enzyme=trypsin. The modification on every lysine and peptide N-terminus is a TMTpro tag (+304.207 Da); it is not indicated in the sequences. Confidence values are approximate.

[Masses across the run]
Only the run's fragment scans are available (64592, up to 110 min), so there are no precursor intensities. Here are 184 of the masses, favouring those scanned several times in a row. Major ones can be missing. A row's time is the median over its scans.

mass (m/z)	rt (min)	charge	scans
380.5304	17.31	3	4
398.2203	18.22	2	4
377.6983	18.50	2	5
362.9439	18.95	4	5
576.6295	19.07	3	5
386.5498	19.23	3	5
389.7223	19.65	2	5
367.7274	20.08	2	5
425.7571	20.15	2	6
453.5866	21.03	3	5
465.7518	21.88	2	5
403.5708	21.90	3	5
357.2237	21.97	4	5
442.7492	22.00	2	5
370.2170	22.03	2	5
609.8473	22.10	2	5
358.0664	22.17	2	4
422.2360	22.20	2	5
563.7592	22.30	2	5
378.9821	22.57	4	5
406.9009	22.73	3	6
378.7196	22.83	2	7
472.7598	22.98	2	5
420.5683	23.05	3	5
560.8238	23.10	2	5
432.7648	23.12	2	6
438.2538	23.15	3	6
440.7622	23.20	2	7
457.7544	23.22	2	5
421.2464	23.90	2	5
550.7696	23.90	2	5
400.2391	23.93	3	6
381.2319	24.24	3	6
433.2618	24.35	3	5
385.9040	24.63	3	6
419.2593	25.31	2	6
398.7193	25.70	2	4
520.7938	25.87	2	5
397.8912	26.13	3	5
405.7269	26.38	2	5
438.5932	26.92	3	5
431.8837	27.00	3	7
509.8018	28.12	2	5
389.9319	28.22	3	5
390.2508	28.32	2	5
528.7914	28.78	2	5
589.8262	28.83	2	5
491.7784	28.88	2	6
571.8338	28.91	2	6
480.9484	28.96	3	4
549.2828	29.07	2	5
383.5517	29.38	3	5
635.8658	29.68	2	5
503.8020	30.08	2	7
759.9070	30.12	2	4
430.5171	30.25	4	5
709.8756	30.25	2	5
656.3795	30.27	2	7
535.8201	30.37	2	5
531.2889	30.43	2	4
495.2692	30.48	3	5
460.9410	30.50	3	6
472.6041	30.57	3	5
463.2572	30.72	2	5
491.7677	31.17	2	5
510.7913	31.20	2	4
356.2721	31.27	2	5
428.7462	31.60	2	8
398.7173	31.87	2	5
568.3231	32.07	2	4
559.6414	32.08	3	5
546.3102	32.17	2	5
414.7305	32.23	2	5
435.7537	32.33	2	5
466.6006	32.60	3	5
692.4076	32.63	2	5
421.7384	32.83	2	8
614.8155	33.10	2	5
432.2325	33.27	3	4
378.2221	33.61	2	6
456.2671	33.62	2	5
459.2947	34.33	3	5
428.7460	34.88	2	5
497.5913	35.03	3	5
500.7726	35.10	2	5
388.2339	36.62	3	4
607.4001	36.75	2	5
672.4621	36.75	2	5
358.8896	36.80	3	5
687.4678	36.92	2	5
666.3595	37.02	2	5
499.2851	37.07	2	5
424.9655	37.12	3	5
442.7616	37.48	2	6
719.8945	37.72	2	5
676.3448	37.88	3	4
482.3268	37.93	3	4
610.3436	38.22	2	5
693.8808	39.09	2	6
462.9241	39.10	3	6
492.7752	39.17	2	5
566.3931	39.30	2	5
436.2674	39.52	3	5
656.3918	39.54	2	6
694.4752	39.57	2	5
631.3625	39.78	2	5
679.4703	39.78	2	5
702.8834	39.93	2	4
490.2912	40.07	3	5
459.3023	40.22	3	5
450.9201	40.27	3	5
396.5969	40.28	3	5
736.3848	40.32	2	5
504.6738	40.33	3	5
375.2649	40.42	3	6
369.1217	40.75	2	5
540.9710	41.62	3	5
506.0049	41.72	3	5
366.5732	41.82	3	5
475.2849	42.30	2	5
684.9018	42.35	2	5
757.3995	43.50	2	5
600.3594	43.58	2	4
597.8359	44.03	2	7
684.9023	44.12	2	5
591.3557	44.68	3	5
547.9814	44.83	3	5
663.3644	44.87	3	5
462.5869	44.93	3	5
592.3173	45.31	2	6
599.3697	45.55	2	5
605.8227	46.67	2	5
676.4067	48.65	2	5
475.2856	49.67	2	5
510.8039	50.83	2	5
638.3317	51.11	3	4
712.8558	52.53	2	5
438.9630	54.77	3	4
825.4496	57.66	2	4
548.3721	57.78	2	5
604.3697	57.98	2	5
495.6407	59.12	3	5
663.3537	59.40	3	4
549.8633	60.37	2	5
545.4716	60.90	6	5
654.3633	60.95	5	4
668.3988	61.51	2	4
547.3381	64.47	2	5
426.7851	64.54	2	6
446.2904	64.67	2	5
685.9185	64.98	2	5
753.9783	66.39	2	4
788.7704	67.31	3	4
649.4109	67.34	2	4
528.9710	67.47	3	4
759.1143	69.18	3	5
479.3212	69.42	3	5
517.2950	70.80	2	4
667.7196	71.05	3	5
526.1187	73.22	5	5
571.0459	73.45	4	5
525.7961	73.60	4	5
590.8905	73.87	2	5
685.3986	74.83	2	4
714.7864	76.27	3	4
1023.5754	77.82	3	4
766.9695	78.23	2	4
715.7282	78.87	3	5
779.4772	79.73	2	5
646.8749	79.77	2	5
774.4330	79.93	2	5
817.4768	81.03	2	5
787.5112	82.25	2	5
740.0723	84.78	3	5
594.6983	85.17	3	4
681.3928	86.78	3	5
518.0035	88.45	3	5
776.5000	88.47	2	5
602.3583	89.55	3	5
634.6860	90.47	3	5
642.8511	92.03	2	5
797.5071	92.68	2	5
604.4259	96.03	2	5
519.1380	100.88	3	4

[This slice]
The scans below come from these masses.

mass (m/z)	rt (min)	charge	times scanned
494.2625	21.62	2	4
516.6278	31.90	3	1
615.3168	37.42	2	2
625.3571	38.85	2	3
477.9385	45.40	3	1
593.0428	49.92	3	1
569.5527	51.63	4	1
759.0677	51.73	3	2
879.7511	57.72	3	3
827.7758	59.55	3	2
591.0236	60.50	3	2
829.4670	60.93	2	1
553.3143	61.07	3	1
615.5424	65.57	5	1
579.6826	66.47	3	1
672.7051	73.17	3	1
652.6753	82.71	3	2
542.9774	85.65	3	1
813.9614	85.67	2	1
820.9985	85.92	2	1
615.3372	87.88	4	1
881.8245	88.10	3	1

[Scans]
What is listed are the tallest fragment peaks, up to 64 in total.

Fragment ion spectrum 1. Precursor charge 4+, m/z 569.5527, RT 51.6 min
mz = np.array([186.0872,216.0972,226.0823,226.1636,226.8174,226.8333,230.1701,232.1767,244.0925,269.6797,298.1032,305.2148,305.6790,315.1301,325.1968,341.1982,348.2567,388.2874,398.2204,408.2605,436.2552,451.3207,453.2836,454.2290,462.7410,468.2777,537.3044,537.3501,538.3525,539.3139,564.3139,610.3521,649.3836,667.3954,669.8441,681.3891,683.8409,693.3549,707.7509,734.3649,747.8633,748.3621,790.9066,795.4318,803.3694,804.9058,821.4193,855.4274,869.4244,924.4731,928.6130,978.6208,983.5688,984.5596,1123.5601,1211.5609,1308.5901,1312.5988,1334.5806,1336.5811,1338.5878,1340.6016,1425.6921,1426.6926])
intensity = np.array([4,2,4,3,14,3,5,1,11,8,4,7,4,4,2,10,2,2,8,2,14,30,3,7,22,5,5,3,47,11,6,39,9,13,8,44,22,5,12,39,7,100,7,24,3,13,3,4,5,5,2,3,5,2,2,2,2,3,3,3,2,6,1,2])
Fragment ions:
m/z 451.3207: y1
m/z 226.1636: y1++
m/z 538.3525: y2
m/z 269.6797: y2++
m/z 667.3954: y3
m/z 436.2552: b1
m/z 564.3139: b2
m/z 693.3549: b3
m/z 821.4193: b4
m/z 683.8409: b8++
m/z 748.3621: b9++
m/z 804.9058: b10++
m/z 869.4244: b11++
m/z 649.3836: y3-H2O
m/z 325.1968: y3-H2O++
m/z 1123.5601: b6-NH3
m/z 408.2605: a1
m/z 305.2148: whole tag
Sequence: MQEQYRPEEIESK
Match confidence: very strong, 99%
Other possibilities: none found

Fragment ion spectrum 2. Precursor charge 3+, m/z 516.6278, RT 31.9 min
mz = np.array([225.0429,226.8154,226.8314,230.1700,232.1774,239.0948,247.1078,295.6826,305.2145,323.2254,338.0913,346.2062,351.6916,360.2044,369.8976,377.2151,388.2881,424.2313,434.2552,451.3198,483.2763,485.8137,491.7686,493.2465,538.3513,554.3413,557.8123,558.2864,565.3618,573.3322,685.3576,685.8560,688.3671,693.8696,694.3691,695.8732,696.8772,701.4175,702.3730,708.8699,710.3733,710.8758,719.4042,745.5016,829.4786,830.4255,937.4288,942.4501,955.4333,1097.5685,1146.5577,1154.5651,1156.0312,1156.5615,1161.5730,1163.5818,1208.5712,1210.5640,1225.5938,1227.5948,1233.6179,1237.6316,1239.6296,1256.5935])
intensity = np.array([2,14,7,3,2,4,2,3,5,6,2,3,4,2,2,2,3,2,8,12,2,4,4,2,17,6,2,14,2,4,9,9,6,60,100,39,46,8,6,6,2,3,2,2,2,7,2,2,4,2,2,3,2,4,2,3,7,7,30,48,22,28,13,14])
Fragment ions:
m/z 451.3198: y1
m/z 538.3513: y2
m/z 701.4175: y3
m/z 829.4786: y4
m/z 557.8123: y6++
m/z 434.2552: b1
m/z 295.6826: b2++
m/z 719.4042: b3
m/z 360.2044: b3++
m/z 424.2313: b4++
m/z 1097.5685: b6
m/z 573.3322: b2-NH3
m/z 702.3730: b3-NH3
m/z 351.6916: b3-NH3++
m/z 830.4255: b4-NH3
m/z 305.2145: whole tag
Sequence: EREQYSK
Match confidence: strong, 90%
Other possibilities: none found

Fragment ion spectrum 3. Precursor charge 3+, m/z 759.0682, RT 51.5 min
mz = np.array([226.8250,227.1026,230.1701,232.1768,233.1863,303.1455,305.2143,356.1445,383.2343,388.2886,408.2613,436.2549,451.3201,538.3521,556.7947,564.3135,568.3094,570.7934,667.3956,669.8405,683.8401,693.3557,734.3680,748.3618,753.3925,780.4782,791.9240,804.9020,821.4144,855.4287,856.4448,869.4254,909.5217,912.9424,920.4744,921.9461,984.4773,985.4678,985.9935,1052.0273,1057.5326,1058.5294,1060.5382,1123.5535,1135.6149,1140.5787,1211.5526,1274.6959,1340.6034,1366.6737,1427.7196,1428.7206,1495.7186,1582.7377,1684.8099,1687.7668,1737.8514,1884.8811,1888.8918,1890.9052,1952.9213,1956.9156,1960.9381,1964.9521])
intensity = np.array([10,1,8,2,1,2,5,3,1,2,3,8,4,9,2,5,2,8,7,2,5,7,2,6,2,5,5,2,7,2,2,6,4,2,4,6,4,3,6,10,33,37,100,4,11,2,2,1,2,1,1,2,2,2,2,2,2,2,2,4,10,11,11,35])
Same neutral mass as scan 1, at another charge and at about the same time. Recurring here: scan 1's b4, b8++, b9++, b10++, b11++, y1, y2 and y3.
Fragment ions:
m/z 451.3201: y1
m/z 538.3521: y2
m/z 667.3956: y3
m/z 780.4782: y4
m/z 909.5217: y5
m/z 1135.6149: y7
m/z 568.3094: y7++
m/z 791.9240: y10++
m/z 856.4448: y11++
m/z 920.4744: y12++
m/z 436.2549: b1
m/z 564.3135: b2
m/z 693.3557: b3
m/z 821.4144: b4
m/z 984.4773: b5
m/z 1140.5787: b6
m/z 570.7934: b6++
m/z 1366.6737: b8
m/z 683.8401: b8++
m/z 1495.7186: b9
m/z 748.3618: b9++
m/z 804.9020: b10++
m/z 1737.8514: b11
m/z 869.4254: b11++
m/z 912.9424: b12++
m/z 1274.6959: y8-NH3
m/z 1123.5535: b6-NH3
m/z 408.2613: a1
m/z 753.3925: precursor-NH3+++
m/z 356.1445: internal PEE
m/z 305.2143: whole tag
Sequence: MQEQYRPEEIESK
Match confidence: very strong, 99%
Other possibilities: none found

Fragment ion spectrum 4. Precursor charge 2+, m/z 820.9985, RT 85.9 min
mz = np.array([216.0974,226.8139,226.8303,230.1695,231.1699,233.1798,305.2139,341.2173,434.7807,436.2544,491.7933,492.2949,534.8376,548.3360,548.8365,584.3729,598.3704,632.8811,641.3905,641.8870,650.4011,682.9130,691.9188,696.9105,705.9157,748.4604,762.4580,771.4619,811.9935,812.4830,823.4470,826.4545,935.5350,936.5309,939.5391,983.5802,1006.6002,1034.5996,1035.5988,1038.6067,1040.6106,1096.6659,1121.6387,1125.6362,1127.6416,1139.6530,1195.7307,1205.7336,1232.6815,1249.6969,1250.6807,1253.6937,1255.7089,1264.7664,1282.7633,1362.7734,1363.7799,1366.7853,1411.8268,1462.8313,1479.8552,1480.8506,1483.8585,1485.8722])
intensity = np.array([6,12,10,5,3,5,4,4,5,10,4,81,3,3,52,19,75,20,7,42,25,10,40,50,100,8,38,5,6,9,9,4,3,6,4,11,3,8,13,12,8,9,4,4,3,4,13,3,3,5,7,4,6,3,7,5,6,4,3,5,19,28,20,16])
Fragment ions:
m/z 231.1699: y2
m/z 1205.7336: y8
m/z 436.2544: b1
m/z 983.5802: b3
m/z 1096.6659: b4
m/z 548.8365: b4++
m/z 1195.7307: b5
m/z 598.3704: b5++
m/z 1282.7633: b6
m/z 641.8870: b6++
m/z 705.9157: b7++
m/z 762.4580: b8++
m/z 341.2173: y3-H2O
m/z 641.3905: y6-NH3
m/z 1264.7664: b6-H2O
m/z 632.8811: b6-H2O++
m/z 696.9105: b7-H2O++
m/z 811.9935: precursor-H2O++
m/z 812.4830: precursor-NH3++
m/z 216.0974: internal SQ
m/z 548.3360: internal KD
m/z 305.2139: whole tag
Sequence: MKDLVSQLV
Match confidence: strong, 90%
Other possibilities: none found

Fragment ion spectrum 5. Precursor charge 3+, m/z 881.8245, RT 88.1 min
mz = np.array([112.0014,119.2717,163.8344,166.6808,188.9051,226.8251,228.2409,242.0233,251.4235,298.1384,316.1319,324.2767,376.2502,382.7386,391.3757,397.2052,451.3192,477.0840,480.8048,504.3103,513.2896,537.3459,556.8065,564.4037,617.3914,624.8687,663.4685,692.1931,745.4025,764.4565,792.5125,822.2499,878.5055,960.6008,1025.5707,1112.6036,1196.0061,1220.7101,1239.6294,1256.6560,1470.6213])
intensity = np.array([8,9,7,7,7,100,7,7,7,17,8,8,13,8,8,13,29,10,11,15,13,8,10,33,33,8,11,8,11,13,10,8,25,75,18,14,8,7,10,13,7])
Fragment ions: none made
Sequence: no peptide assigned

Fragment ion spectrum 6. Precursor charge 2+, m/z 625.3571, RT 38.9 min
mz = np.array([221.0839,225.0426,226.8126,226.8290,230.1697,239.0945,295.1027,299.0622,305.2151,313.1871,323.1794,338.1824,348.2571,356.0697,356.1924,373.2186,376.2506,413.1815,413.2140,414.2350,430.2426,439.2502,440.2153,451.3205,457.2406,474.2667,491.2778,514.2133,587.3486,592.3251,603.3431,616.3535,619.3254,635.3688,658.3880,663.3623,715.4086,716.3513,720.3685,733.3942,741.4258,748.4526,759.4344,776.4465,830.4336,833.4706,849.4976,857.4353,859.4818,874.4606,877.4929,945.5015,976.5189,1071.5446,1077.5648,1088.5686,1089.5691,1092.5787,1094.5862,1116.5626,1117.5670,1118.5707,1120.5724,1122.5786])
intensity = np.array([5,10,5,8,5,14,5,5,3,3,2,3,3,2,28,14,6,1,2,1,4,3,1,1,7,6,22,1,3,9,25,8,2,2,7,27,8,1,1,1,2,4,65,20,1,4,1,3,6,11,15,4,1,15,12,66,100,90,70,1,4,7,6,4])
Fragment ions:
m/z 373.2186: y3
m/z 474.2667: y4
m/z 587.3486: y5
m/z 658.3880: y6
m/z 759.4344: y7
m/z 874.4606: y8
m/z 376.2506: b1
m/z 491.2778: b2
m/z 592.3251: b3
m/z 663.3623: b4
m/z 776.4465: b5
m/z 877.4929: b6
m/z 356.1924: y3-NH3
m/z 457.2406: y4-NH3
m/z 741.4258: y7-H2O
m/z 857.4353: y8-NH3
m/z 859.4818: b6-H2O
m/z 348.2571: a1
m/z 635.3688: a4
m/z 748.4526: a5
m/z 849.4976: a6
m/z 616.3535: precursor-H2O++
m/z 305.2151: whole tag
Sequence: ADTAITPTR
Match confidence: very strong, 99%
Other possibilities: none found

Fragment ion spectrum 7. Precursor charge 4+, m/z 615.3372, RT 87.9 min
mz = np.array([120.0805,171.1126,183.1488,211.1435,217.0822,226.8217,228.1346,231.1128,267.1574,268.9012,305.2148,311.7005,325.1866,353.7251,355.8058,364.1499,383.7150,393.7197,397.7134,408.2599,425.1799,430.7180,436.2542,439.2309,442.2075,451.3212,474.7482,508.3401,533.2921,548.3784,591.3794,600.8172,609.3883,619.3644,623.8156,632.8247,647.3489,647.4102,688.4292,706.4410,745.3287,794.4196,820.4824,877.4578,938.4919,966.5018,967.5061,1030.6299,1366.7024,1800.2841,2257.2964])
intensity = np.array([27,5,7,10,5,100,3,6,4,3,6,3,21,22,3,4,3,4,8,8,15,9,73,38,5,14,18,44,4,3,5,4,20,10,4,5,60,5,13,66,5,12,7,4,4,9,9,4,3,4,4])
Fragment ions:
m/z 451.3212: y1
m/z 508.3401: y2
m/z 609.3883: y3
m/z 706.4410: y4
m/z 353.7251: y4++
m/z 820.4824: y5
m/z 1030.6299: y7
m/z 436.2542: b1
m/z 647.3489: b3
m/z 794.4196: b4
m/z 966.5018: b6
m/z 591.3794: y3-H2O
m/z 688.4292: y4-H2O
m/z 877.4578: b5-H2O
m/z 408.2599: a1
m/z 171.1126: internal AV
m/z 183.1488: internal PL-CO
m/z 211.1435: internal PL
m/z 217.0822: internal TD
m/z 228.1346: internal LN
m/z 325.1866: internal PLN
m/z 364.1499: internal TDF
m/z 120.0805: immonium F
m/z 305.2148: whole tag
m/z 967.5061: b6 iso1
Sequence: MPNFTAVTDFPLNPTGK
Match confidence: very strong, 99%
Other possibilities: none found

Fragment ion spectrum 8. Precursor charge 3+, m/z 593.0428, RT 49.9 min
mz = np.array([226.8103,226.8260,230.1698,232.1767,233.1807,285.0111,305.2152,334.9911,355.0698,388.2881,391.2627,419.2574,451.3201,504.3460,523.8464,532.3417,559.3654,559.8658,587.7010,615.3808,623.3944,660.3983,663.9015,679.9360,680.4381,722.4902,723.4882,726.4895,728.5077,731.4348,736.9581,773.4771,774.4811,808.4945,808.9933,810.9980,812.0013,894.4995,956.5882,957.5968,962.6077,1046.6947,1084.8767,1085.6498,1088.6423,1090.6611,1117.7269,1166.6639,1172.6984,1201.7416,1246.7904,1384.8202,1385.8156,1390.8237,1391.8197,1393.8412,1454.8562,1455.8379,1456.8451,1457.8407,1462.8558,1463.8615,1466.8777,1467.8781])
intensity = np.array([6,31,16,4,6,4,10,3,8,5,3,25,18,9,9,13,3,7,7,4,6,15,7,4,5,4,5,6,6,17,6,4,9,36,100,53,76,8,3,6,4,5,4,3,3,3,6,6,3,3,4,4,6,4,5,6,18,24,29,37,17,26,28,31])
Fragment ions:
m/z 451.3201: y1
m/z 1046.6947: y3
m/z 523.8464: y3++
m/z 1117.7269: y4
m/z 559.3654: y4++
m/z 623.3944: y5++
m/z 679.9360: y6++
m/z 419.2574: b1
m/z 532.3417: b2
m/z 660.3983: b3
m/z 731.4348: b4
m/z 894.4995: b5
m/z 663.9015: b6++
m/z 391.2627: a1
m/z 504.3460: a2
m/z 305.2152: whole tag
m/z 680.4381: y6++ iso1
Sequence: NIQAYKK
Match confidence: very strong, 99%
Other possibilities: none found

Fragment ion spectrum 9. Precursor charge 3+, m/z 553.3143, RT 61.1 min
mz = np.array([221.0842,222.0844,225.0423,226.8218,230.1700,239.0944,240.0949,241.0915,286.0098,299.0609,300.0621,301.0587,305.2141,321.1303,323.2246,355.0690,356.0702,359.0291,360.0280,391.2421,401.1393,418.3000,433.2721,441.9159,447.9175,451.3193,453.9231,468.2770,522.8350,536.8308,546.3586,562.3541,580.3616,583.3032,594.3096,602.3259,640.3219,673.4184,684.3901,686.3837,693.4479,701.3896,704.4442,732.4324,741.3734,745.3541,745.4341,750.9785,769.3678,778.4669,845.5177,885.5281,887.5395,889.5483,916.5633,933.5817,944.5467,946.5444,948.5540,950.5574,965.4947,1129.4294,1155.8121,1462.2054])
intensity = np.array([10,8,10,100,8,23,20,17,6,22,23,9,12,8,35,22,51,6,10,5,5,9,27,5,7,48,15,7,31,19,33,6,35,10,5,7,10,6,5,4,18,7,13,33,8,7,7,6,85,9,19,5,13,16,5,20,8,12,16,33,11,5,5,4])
Fragment ions:
m/z 451.3193: y1
m/z 580.3616: y2
m/z 693.4479: y3
m/z 468.2770: b1
m/z 583.3032: b2
m/z 640.3219: b3
m/z 769.3678: b4
m/z 965.4947: b6
m/z 562.3541: y2-H2O
m/z 741.3734: a4
m/z 305.2141: whole tag
Sequence: YDGEPVLEK
Match confidence: very strong, 99%
Other possibilities: none found

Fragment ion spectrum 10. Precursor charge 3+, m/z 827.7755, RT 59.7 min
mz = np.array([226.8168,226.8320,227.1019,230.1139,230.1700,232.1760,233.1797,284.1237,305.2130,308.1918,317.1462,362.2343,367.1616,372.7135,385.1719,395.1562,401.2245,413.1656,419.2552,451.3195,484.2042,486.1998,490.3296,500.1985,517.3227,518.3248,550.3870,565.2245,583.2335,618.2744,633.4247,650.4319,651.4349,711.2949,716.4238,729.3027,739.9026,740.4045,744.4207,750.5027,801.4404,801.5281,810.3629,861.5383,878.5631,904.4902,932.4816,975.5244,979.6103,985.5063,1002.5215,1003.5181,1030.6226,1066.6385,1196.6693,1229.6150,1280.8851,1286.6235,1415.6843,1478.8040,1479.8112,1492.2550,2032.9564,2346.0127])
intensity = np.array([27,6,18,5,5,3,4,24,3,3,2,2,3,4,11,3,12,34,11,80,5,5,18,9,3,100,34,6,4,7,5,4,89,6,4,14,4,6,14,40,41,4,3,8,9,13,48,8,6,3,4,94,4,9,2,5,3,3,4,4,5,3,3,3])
Fragment ions:
m/z 451.3195: y1
m/z 550.3870: y2
m/z 651.4349: y3
m/z 750.5027: y4
m/z 878.5631: y5
m/z 979.6103: y6
m/z 1066.6385: y7
m/z 1478.8040: y11
m/z 739.9026: y11++
m/z 362.2343: b1
m/z 419.2552: b2
m/z 518.3248: b3
m/z 744.4207: b5
m/z 801.4404: b6
m/z 932.4816: b7
m/z 1003.5181: b8
m/z 1229.6150: b10
m/z 1286.6235: b11
m/z 1415.6843: b12
m/z 633.4247: y3-H2O
m/z 861.5383: y5-NH3
m/z 985.5063: b8-H2O
m/z 490.3296: a3
m/z 716.4238: a5
m/z 904.4902: a7
m/z 975.5244: a8
m/z 227.1019: internal PE
m/z 230.1139: internal TQ
m/z 284.1237: internal PEG
m/z 317.1462: internal STQ
m/z 413.1656: internal PEGE
m/z 486.1998: internal PEGMA
m/z 500.1985: internal PEGES
m/z 305.2130: whole tag
m/z 740.4045: y11++ iso1
m/z 1479.8112: y11 iso1
Sequence: GGVPEGMAPEGESTQVTVK
Match confidence: very strong, 99%
Other possibilities: none found

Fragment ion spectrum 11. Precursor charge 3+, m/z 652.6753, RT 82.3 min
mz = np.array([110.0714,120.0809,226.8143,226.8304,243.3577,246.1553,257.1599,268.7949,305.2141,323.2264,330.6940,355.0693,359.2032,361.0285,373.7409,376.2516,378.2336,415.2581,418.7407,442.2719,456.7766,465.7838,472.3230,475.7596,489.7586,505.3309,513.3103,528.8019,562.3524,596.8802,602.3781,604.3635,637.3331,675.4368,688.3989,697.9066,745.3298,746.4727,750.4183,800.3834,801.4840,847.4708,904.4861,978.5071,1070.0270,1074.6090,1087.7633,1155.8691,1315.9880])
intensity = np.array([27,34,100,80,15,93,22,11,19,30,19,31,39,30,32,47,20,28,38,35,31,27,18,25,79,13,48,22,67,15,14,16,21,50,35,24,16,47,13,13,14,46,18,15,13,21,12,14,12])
Fragment ions:
m/z 246.1553: y2
m/z 637.3331: y5
m/z 750.4183: y6
m/z 847.4708: y7
m/z 376.2516: b1
m/z 513.3103: b2
m/z 257.1599: b2++
m/z 330.6940: b3++
m/z 359.2032: b4++
m/z 978.5071: b6
m/z 489.7586: b6++
m/z 110.0714: immonium H
m/z 120.0809: immonium F
m/z 305.2141: whole tag
Sequence: AHFGFNMPILYN[+0.9840]AR
Match confidence: very strong, 98%
Other possibilities: none found

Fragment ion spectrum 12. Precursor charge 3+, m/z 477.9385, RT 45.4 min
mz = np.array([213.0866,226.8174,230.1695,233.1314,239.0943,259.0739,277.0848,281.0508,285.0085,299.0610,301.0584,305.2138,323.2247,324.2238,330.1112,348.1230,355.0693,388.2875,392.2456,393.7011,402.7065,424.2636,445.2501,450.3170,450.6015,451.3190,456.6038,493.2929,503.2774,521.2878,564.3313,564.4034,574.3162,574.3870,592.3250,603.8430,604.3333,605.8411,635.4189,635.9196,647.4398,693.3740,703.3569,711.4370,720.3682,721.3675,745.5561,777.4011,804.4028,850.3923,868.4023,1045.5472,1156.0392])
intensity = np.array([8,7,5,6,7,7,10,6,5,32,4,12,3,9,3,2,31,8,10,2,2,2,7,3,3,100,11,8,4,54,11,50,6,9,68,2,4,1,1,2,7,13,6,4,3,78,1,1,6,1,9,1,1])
Fragment ions:
m/z 451.3190: y1
m/z 564.4034: y2
m/z 711.4370: y3
m/z 392.2456: b1
m/z 521.2878: b2
m/z 592.3250: b3
m/z 721.3675: b4
m/z 868.4023: b5
m/z 647.4398: y3-CH4SO
m/z 503.2774: b2-H2O
m/z 574.3162: b3-H2O
m/z 703.3569: b4-H2O
m/z 804.4028: b5-CH4SO
m/z 850.3923: b5-H2O
m/z 493.2929: a2
m/z 564.3313: a3
m/z 693.3740: a4
m/z 456.6038: precursor-CH4SO+++
m/z 259.0739: internal EM[+15.9949]-H2O
m/z 277.0848: internal EM[+15.9949]
m/z 330.1112: internal AEM[+15.9949]-H2O
m/z 348.1230: internal AEM[+15.9949]
m/z 305.2138: whole tag
Sequence: SEAEM[+15.9949]LK
Match confidence: very strong, 99%
Other possibilities: none found

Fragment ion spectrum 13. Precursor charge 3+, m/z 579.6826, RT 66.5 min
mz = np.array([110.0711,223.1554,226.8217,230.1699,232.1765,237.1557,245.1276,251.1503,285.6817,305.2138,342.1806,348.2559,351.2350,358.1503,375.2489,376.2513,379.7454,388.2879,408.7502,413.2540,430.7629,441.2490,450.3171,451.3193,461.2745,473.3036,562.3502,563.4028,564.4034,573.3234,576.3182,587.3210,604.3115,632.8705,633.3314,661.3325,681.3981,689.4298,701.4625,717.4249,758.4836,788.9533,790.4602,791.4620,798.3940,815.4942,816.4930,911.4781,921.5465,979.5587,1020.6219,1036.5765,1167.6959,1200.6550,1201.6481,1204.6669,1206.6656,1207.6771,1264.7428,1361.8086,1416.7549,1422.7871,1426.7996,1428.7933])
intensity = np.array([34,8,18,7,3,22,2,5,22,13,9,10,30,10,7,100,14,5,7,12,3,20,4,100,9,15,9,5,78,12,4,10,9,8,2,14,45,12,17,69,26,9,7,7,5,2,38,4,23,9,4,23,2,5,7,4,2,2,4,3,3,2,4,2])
Fragment ions:
m/z 451.3193: y1
m/z 564.4034: y2
m/z 701.4625: y3
m/z 351.2350: y3++
m/z 758.4836: y4
m/z 379.7454: y4++
m/z 921.5465: y5
m/z 461.2745: y5++
m/z 1020.6219: y6
m/z 1264.7428: y8
m/z 632.8705: y8++
m/z 681.3981: y9++
m/z 376.2513: b1
m/z 473.3036: b2
m/z 717.4249: b4
m/z 816.4930: b5
m/z 979.5587: b6
m/z 1036.5765: b7
m/z 587.3210: b8++
m/z 348.2559: a1
m/z 689.4298: a4
m/z 223.1554: internal HI-CO
m/z 245.1276: internal PF
m/z 251.1503: internal HI
m/z 342.1806: internal PPF
m/z 358.1503: internal YGH
m/z 441.2490: internal PPFV
m/z 604.3115: internal PPFVY
m/z 661.3325: internal PPFVYG
m/z 110.0711: immonium H
m/z 305.2138: whole tag
Sequence: APPFVYGHIK
Match confidence: very strong, 99%
Other possibilities: none found

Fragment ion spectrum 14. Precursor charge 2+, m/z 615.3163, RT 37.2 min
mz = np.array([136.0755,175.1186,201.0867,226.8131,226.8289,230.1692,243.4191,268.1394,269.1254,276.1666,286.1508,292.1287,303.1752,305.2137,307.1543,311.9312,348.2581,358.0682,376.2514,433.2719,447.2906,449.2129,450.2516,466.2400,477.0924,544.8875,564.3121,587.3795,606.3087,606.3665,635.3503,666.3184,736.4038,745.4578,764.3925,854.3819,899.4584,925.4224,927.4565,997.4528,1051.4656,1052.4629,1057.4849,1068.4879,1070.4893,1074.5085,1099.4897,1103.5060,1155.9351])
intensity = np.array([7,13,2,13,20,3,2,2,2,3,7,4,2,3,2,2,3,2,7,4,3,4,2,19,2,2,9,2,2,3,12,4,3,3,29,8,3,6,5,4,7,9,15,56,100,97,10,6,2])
Fragment ions:
m/z 175.1186: y1
m/z 303.1752: y2
m/z 466.2400: y3
m/z 666.3184: y5
m/z 854.3819: y7
m/z 376.2514: b1
m/z 433.2719: b2
m/z 564.3121: b3
m/z 635.3503: b4
m/z 764.3925: b5
m/z 927.4565: b6
m/z 286.1508: y2-NH3
m/z 449.2129: y3-NH3
m/z 348.2581: a1
m/z 899.4584: a6
m/z 606.3087: precursor-H2O++
m/z 136.0755: immonium Y
m/z 305.2137: whole tag
Sequence: AGMAEYQR
Match confidence: very strong, 99%
Other possibilities: none found

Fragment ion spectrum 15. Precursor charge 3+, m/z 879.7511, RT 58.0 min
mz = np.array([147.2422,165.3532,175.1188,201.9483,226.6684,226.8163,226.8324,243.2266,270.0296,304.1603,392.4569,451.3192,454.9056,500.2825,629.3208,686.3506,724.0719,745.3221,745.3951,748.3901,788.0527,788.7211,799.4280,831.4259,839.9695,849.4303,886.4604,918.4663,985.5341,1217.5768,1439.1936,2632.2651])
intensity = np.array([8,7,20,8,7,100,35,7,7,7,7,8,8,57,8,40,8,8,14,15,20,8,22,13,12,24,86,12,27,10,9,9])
Fragment ions: none made
Sequence: not identified

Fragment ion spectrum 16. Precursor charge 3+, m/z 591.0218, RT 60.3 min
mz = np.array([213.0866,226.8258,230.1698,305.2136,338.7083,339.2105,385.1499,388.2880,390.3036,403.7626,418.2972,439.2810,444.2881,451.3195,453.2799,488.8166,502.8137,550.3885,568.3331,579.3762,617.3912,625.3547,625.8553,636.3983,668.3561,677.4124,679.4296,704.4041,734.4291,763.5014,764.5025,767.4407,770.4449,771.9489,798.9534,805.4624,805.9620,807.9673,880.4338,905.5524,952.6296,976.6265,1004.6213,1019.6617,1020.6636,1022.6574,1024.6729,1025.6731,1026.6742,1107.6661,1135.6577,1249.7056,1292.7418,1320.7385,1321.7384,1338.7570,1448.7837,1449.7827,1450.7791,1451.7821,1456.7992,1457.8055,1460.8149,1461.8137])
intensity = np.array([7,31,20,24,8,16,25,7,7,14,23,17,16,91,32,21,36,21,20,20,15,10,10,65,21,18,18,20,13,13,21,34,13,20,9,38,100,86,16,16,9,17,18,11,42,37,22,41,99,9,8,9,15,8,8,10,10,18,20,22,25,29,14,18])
Fragment ions:
m/z 451.3195: y1
m/z 579.3762: y3
m/z 636.3983: y4
m/z 767.4407: y5
m/z 905.5524: b5
m/z 453.2799: b5++
m/z 1004.6213: b6
m/z 502.8137: b6++
m/z 1135.6577: b7
m/z 568.3331: b7++
m/z 1249.7056: b9
m/z 625.3547: b9++
m/z 1320.7385: b10
m/z 704.4041: b3-NH3
m/z 976.6265: a6
m/z 1107.6661: a7
m/z 1292.7418: a10
m/z 305.2136: whole tag
m/z 625.8553: b9++ iso1
m/z 1321.7384: b10 iso1
Sequence: RPYIAVMGGAK
Match confidence: very strong, 99%
Other possibilities: none found

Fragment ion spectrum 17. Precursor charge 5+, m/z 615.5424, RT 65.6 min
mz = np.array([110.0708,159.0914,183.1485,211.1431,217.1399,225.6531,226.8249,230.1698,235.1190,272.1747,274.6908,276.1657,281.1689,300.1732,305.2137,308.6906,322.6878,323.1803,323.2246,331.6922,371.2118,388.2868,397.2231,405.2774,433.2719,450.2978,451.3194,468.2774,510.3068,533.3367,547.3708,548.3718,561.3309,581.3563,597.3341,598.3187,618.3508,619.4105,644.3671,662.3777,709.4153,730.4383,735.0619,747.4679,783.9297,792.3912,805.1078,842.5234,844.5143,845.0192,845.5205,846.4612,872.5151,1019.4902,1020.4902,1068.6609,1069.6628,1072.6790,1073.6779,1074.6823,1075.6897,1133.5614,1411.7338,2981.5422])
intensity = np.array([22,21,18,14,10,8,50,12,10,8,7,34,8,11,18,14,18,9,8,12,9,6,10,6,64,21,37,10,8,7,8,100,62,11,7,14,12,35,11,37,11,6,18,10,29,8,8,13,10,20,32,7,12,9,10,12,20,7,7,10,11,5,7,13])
Fragment ions:
m/z 451.3194: y1
m/z 548.3718: y2
m/z 274.6908: y2++
m/z 619.4105: y3
m/z 747.4679: y4
m/z 783.9297: y11++
m/z 433.2719: b1
m/z 561.3309: b2
m/z 662.3777: b3
m/z 872.5151: b5
m/z 730.4383: y4-NH3
m/z 644.3671: b3-H2O
m/z 405.2774: a1
m/z 533.3367: a2
m/z 844.5143: a5
m/z 183.1485: internal PL-CO
m/z 211.1431: internal PL
m/z 235.1190: internal HP
m/z 397.2231: internal PLW
m/z 510.3068: internal PLWL
m/z 110.0708: immonium H
m/z 159.0914: immonium W
m/z 305.2137: whole tag
Sequence: QQTPLWLAQHPHVMAFHQAPK
Match confidence: strong, 90%
Other possibilities: none found

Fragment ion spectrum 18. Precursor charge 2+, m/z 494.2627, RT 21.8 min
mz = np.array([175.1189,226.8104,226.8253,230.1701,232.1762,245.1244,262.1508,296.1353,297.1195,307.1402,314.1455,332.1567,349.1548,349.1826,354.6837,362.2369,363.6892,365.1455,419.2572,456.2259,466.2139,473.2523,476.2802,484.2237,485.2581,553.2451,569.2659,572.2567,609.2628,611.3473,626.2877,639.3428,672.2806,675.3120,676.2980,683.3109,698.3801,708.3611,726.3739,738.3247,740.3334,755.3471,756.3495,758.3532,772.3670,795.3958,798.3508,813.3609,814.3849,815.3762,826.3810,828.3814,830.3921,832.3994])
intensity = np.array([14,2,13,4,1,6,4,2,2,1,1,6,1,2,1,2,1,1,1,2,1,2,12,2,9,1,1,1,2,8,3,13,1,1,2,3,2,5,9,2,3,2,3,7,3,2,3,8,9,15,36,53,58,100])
Fragment ions:
m/z 175.1189: y1
m/z 262.1508: y2
m/z 349.1826: y3
m/z 569.2659: y5
m/z 626.2877: y6
m/z 362.2369: b1
m/z 419.2572: b2
m/z 476.2802: b3
m/z 639.3428: b4
m/z 726.3739: b5
m/z 245.1244: y2-NH3
m/z 332.1567: y3-NH3
m/z 609.2628: y6-NH3
m/z 708.3611: b5-H2O
m/z 795.3958: b6-H2O
m/z 611.3473: a4
m/z 698.3801: a5
m/z 485.2581: precursor-H2O++
Sequence: GGGYSSR
Match confidence: very strong, 99%
Other possibilities: none found

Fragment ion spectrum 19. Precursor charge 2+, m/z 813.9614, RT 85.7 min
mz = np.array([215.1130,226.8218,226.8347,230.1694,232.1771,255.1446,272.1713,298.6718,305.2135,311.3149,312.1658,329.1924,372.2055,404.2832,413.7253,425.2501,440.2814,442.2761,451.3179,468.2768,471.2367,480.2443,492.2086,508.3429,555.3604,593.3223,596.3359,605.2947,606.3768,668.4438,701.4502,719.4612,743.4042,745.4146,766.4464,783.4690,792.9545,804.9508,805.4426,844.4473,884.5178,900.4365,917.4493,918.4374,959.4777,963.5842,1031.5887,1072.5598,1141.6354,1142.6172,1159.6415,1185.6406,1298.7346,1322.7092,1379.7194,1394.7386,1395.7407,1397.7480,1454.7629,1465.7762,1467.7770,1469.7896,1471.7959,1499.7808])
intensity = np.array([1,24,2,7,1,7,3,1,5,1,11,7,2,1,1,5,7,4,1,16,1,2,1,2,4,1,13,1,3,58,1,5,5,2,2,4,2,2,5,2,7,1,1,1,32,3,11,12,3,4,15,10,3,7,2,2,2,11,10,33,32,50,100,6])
Fragment ions:
m/z 272.1713: y2
m/z 329.1924: y3
m/z 442.2761: y4
m/z 555.3604: y5
m/z 668.4438: y6
m/z 783.4690: y7
m/z 884.5178: y8
m/z 1031.5887: y9
m/z 1159.6415: y10
m/z 468.2768: b1
m/z 596.3359: b2
m/z 743.4042: b3
m/z 844.4473: b4
m/z 959.4777: b5
m/z 1072.5598: b6
m/z 1185.6406: b7
m/z 1298.7346: b8
m/z 255.1446: y2-NH3
m/z 312.1658: y3-NH3
m/z 425.2501: y4-NH3
m/z 766.4464: y7-NH3
m/z 1141.6354: y10-H2O
m/z 1142.6172: y10-NH3
m/z 440.2814: a1
m/z 804.9508: precursor-H2O++
m/z 805.4426: precursor-NH3++
m/z 492.2086: internal QFTD
m/z 305.2135: whole tag
Sequence: YQFTDILLGPR
Match confidence: very strong, 99%
Other possibilities: none found

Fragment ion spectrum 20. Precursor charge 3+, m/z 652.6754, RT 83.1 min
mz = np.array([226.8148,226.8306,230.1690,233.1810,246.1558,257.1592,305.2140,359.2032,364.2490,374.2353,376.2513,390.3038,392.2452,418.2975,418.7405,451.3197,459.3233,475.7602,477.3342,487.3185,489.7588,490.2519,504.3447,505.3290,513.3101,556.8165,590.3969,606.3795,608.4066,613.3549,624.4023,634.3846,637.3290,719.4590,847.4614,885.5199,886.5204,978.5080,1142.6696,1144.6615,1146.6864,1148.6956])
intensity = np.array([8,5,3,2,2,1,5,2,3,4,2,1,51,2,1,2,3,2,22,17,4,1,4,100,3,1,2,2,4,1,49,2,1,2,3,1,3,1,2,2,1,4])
Same precursor as scan 11. Recurring here: that scan's b2, b2++, b4++, b6, b6++, y2, y5 and y7.
Fragment ions:
m/z 246.1558: y2
m/z 637.3290: y5
m/z 847.4614: y7
m/z 376.2513: b1
m/z 513.3101: b2
m/z 257.1592: b2++
m/z 359.2032: b4++
m/z 978.5080: b6
m/z 489.7588: b6++
m/z 305.2140: whole tag
Sequence: AHFGFNMPILYN[+0.9840]AR
Match confidence: moderate, 65%
Other possibilities: none found

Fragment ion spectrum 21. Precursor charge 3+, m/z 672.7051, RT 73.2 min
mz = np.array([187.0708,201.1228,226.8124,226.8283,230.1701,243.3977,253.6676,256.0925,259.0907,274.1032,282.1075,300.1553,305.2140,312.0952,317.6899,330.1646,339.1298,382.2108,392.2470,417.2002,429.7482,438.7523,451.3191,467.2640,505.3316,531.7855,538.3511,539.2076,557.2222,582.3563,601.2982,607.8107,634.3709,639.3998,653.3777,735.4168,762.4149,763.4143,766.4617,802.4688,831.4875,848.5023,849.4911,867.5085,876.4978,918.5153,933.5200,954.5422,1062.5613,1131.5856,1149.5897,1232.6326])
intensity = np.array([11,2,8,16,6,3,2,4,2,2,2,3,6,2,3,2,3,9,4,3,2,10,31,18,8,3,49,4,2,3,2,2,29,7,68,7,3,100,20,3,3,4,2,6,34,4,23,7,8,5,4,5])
Fragment ions:
m/z 451.3191: y1
m/z 538.3511: y2
m/z 653.3777: y3
m/z 766.4617: y4
m/z 867.5085: y5
m/z 954.5422: y6
m/z 392.2470: b1
m/z 505.3316: b2
m/z 634.3709: b3
m/z 763.4143: b4
m/z 876.4978: b5
m/z 933.5200: b6
m/z 1062.5613: b7
m/z 1149.5897: b8
m/z 849.4911: y5-H2O
m/z 1131.5856: b8-H2O
m/z 1232.6326: b9-H2O
m/z 735.4168: a4
m/z 848.5023: a5
m/z 187.0708: internal GE
m/z 256.0925: internal GES-H2O
m/z 259.0907: internal EE
m/z 274.1032: internal GES
m/z 300.1553: internal ELG
m/z 330.1646: internal TLD
m/z 417.2002: internal STLD
m/z 305.2140: whole tag
Sequence: SLEELGESTLDSK
Match confidence: very strong, 99%
Other possibilities: none found

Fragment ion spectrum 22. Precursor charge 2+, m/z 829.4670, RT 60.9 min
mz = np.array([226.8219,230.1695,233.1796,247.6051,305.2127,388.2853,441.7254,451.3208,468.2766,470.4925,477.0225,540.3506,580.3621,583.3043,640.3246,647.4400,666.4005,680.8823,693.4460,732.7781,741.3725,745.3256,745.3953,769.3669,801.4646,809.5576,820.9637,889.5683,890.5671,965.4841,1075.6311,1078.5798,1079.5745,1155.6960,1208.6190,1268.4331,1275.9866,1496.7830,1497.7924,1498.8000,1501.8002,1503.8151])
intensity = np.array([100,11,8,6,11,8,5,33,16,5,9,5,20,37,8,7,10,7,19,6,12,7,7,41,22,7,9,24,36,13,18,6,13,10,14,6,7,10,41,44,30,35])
The same neutral mass as scan 9, in a different charge state and at about the same time. The peaks in common include scan 9's b1, b2, b3, b4, b6, y1, y2 and y3.
Fragment ions:
m/z 451.3208: y1
m/z 580.3621: y2
m/z 693.4460: y3
m/z 889.5683: y5
m/z 1075.6311: y7
m/z 468.2766: b1
m/z 583.3043: b2
m/z 640.3246: b3
m/z 769.3669: b4
m/z 965.4841: b6
m/z 1078.5798: b7
m/z 741.3725: a4
m/z 305.2127: whole tag
Sequence: YDGEPVLEK
Match confidence: very strong, 99%
Other possibilities: none found

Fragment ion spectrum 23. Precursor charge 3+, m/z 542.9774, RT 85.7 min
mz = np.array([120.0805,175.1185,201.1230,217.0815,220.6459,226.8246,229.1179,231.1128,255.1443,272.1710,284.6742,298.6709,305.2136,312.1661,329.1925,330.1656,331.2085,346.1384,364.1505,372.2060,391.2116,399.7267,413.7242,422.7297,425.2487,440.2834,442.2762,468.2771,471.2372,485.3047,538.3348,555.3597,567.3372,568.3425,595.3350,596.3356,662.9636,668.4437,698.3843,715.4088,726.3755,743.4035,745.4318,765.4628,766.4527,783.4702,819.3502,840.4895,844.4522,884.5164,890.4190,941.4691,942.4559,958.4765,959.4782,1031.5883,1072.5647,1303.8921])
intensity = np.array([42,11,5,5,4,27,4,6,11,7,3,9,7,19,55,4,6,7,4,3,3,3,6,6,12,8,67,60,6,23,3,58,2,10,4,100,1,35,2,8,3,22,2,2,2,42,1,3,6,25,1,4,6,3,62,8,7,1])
The same neutral mass as scan 19, at another charge and at about the same time. Shared peaks include that scan's y2, y3, y4, y5, y6, y7, y8 and y9.
Fragment ions:
m/z 175.1185: y1
m/z 272.1710: y2
m/z 329.1925: y3
m/z 442.2762: y4
m/z 555.3597: y5
m/z 668.4437: y6
m/z 783.4702: y7
m/z 884.5164: y8
m/z 1031.5883: y9
m/z 468.2771: b1
m/z 596.3356: b2
m/z 743.4035: b3
m/z 844.4522: b4
m/z 959.4782: b5
m/z 1072.5647: b6
m/z 255.1443: y2-NH3
m/z 312.1661: y3-NH3
m/z 425.2487: y4-NH3
m/z 538.3348: y5-NH3
m/z 765.4628: y7-H2O
m/z 726.3755: b3-NH3
m/z 941.4691: b5-H2O
m/z 942.4559: b5-NH3
m/z 440.2834: a1
m/z 568.3425: a2
m/z 715.4088: a3
m/z 201.1230: internal DI-CO
m/z 217.0815: internal TD
m/z 229.1179: internal DI
m/z 330.1656: internal TDI
m/z 346.1384: internal FTD-H2O
m/z 364.1505: internal FTD
m/z 120.0805: immonium F
m/z 305.2136: whole tag
Sequence: YQFTDILLGPR
Match confidence: very strong, 99%
Other possibilities: none found

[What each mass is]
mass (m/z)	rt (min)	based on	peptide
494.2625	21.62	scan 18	GGGYSSR
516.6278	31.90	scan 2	EREQYSK
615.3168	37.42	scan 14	AGMAEYQR
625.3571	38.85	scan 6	ADTAITPTR
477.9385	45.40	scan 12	SEAEM[+15.9949]LK
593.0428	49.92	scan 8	NIQAYKK
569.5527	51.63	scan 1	MQEQYRPEEIESK
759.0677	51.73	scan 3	MQEQYRPEEIESK
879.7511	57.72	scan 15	not assigned
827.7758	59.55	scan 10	GGVPEGMAPEGESTQVTVK
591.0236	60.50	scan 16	RPYIAVMGGAK
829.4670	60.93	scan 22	YDGEPVLEK
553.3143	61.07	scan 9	YDGEPVLEK
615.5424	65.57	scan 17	QQTPLWLAQHPHVMAFHQAPK
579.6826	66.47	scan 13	APPFVYGHIK
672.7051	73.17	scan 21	SLEELGESTLDSK
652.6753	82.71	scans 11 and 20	AHFGFNMPILYN[+0.9840]AR
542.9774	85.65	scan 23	YQFTDILLGPR
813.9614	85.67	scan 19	YQFTDILLGPR
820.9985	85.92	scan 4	MKDLVSQLV
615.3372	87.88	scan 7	MPNFTAVTDFPLNPTGK
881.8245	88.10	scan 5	not assigned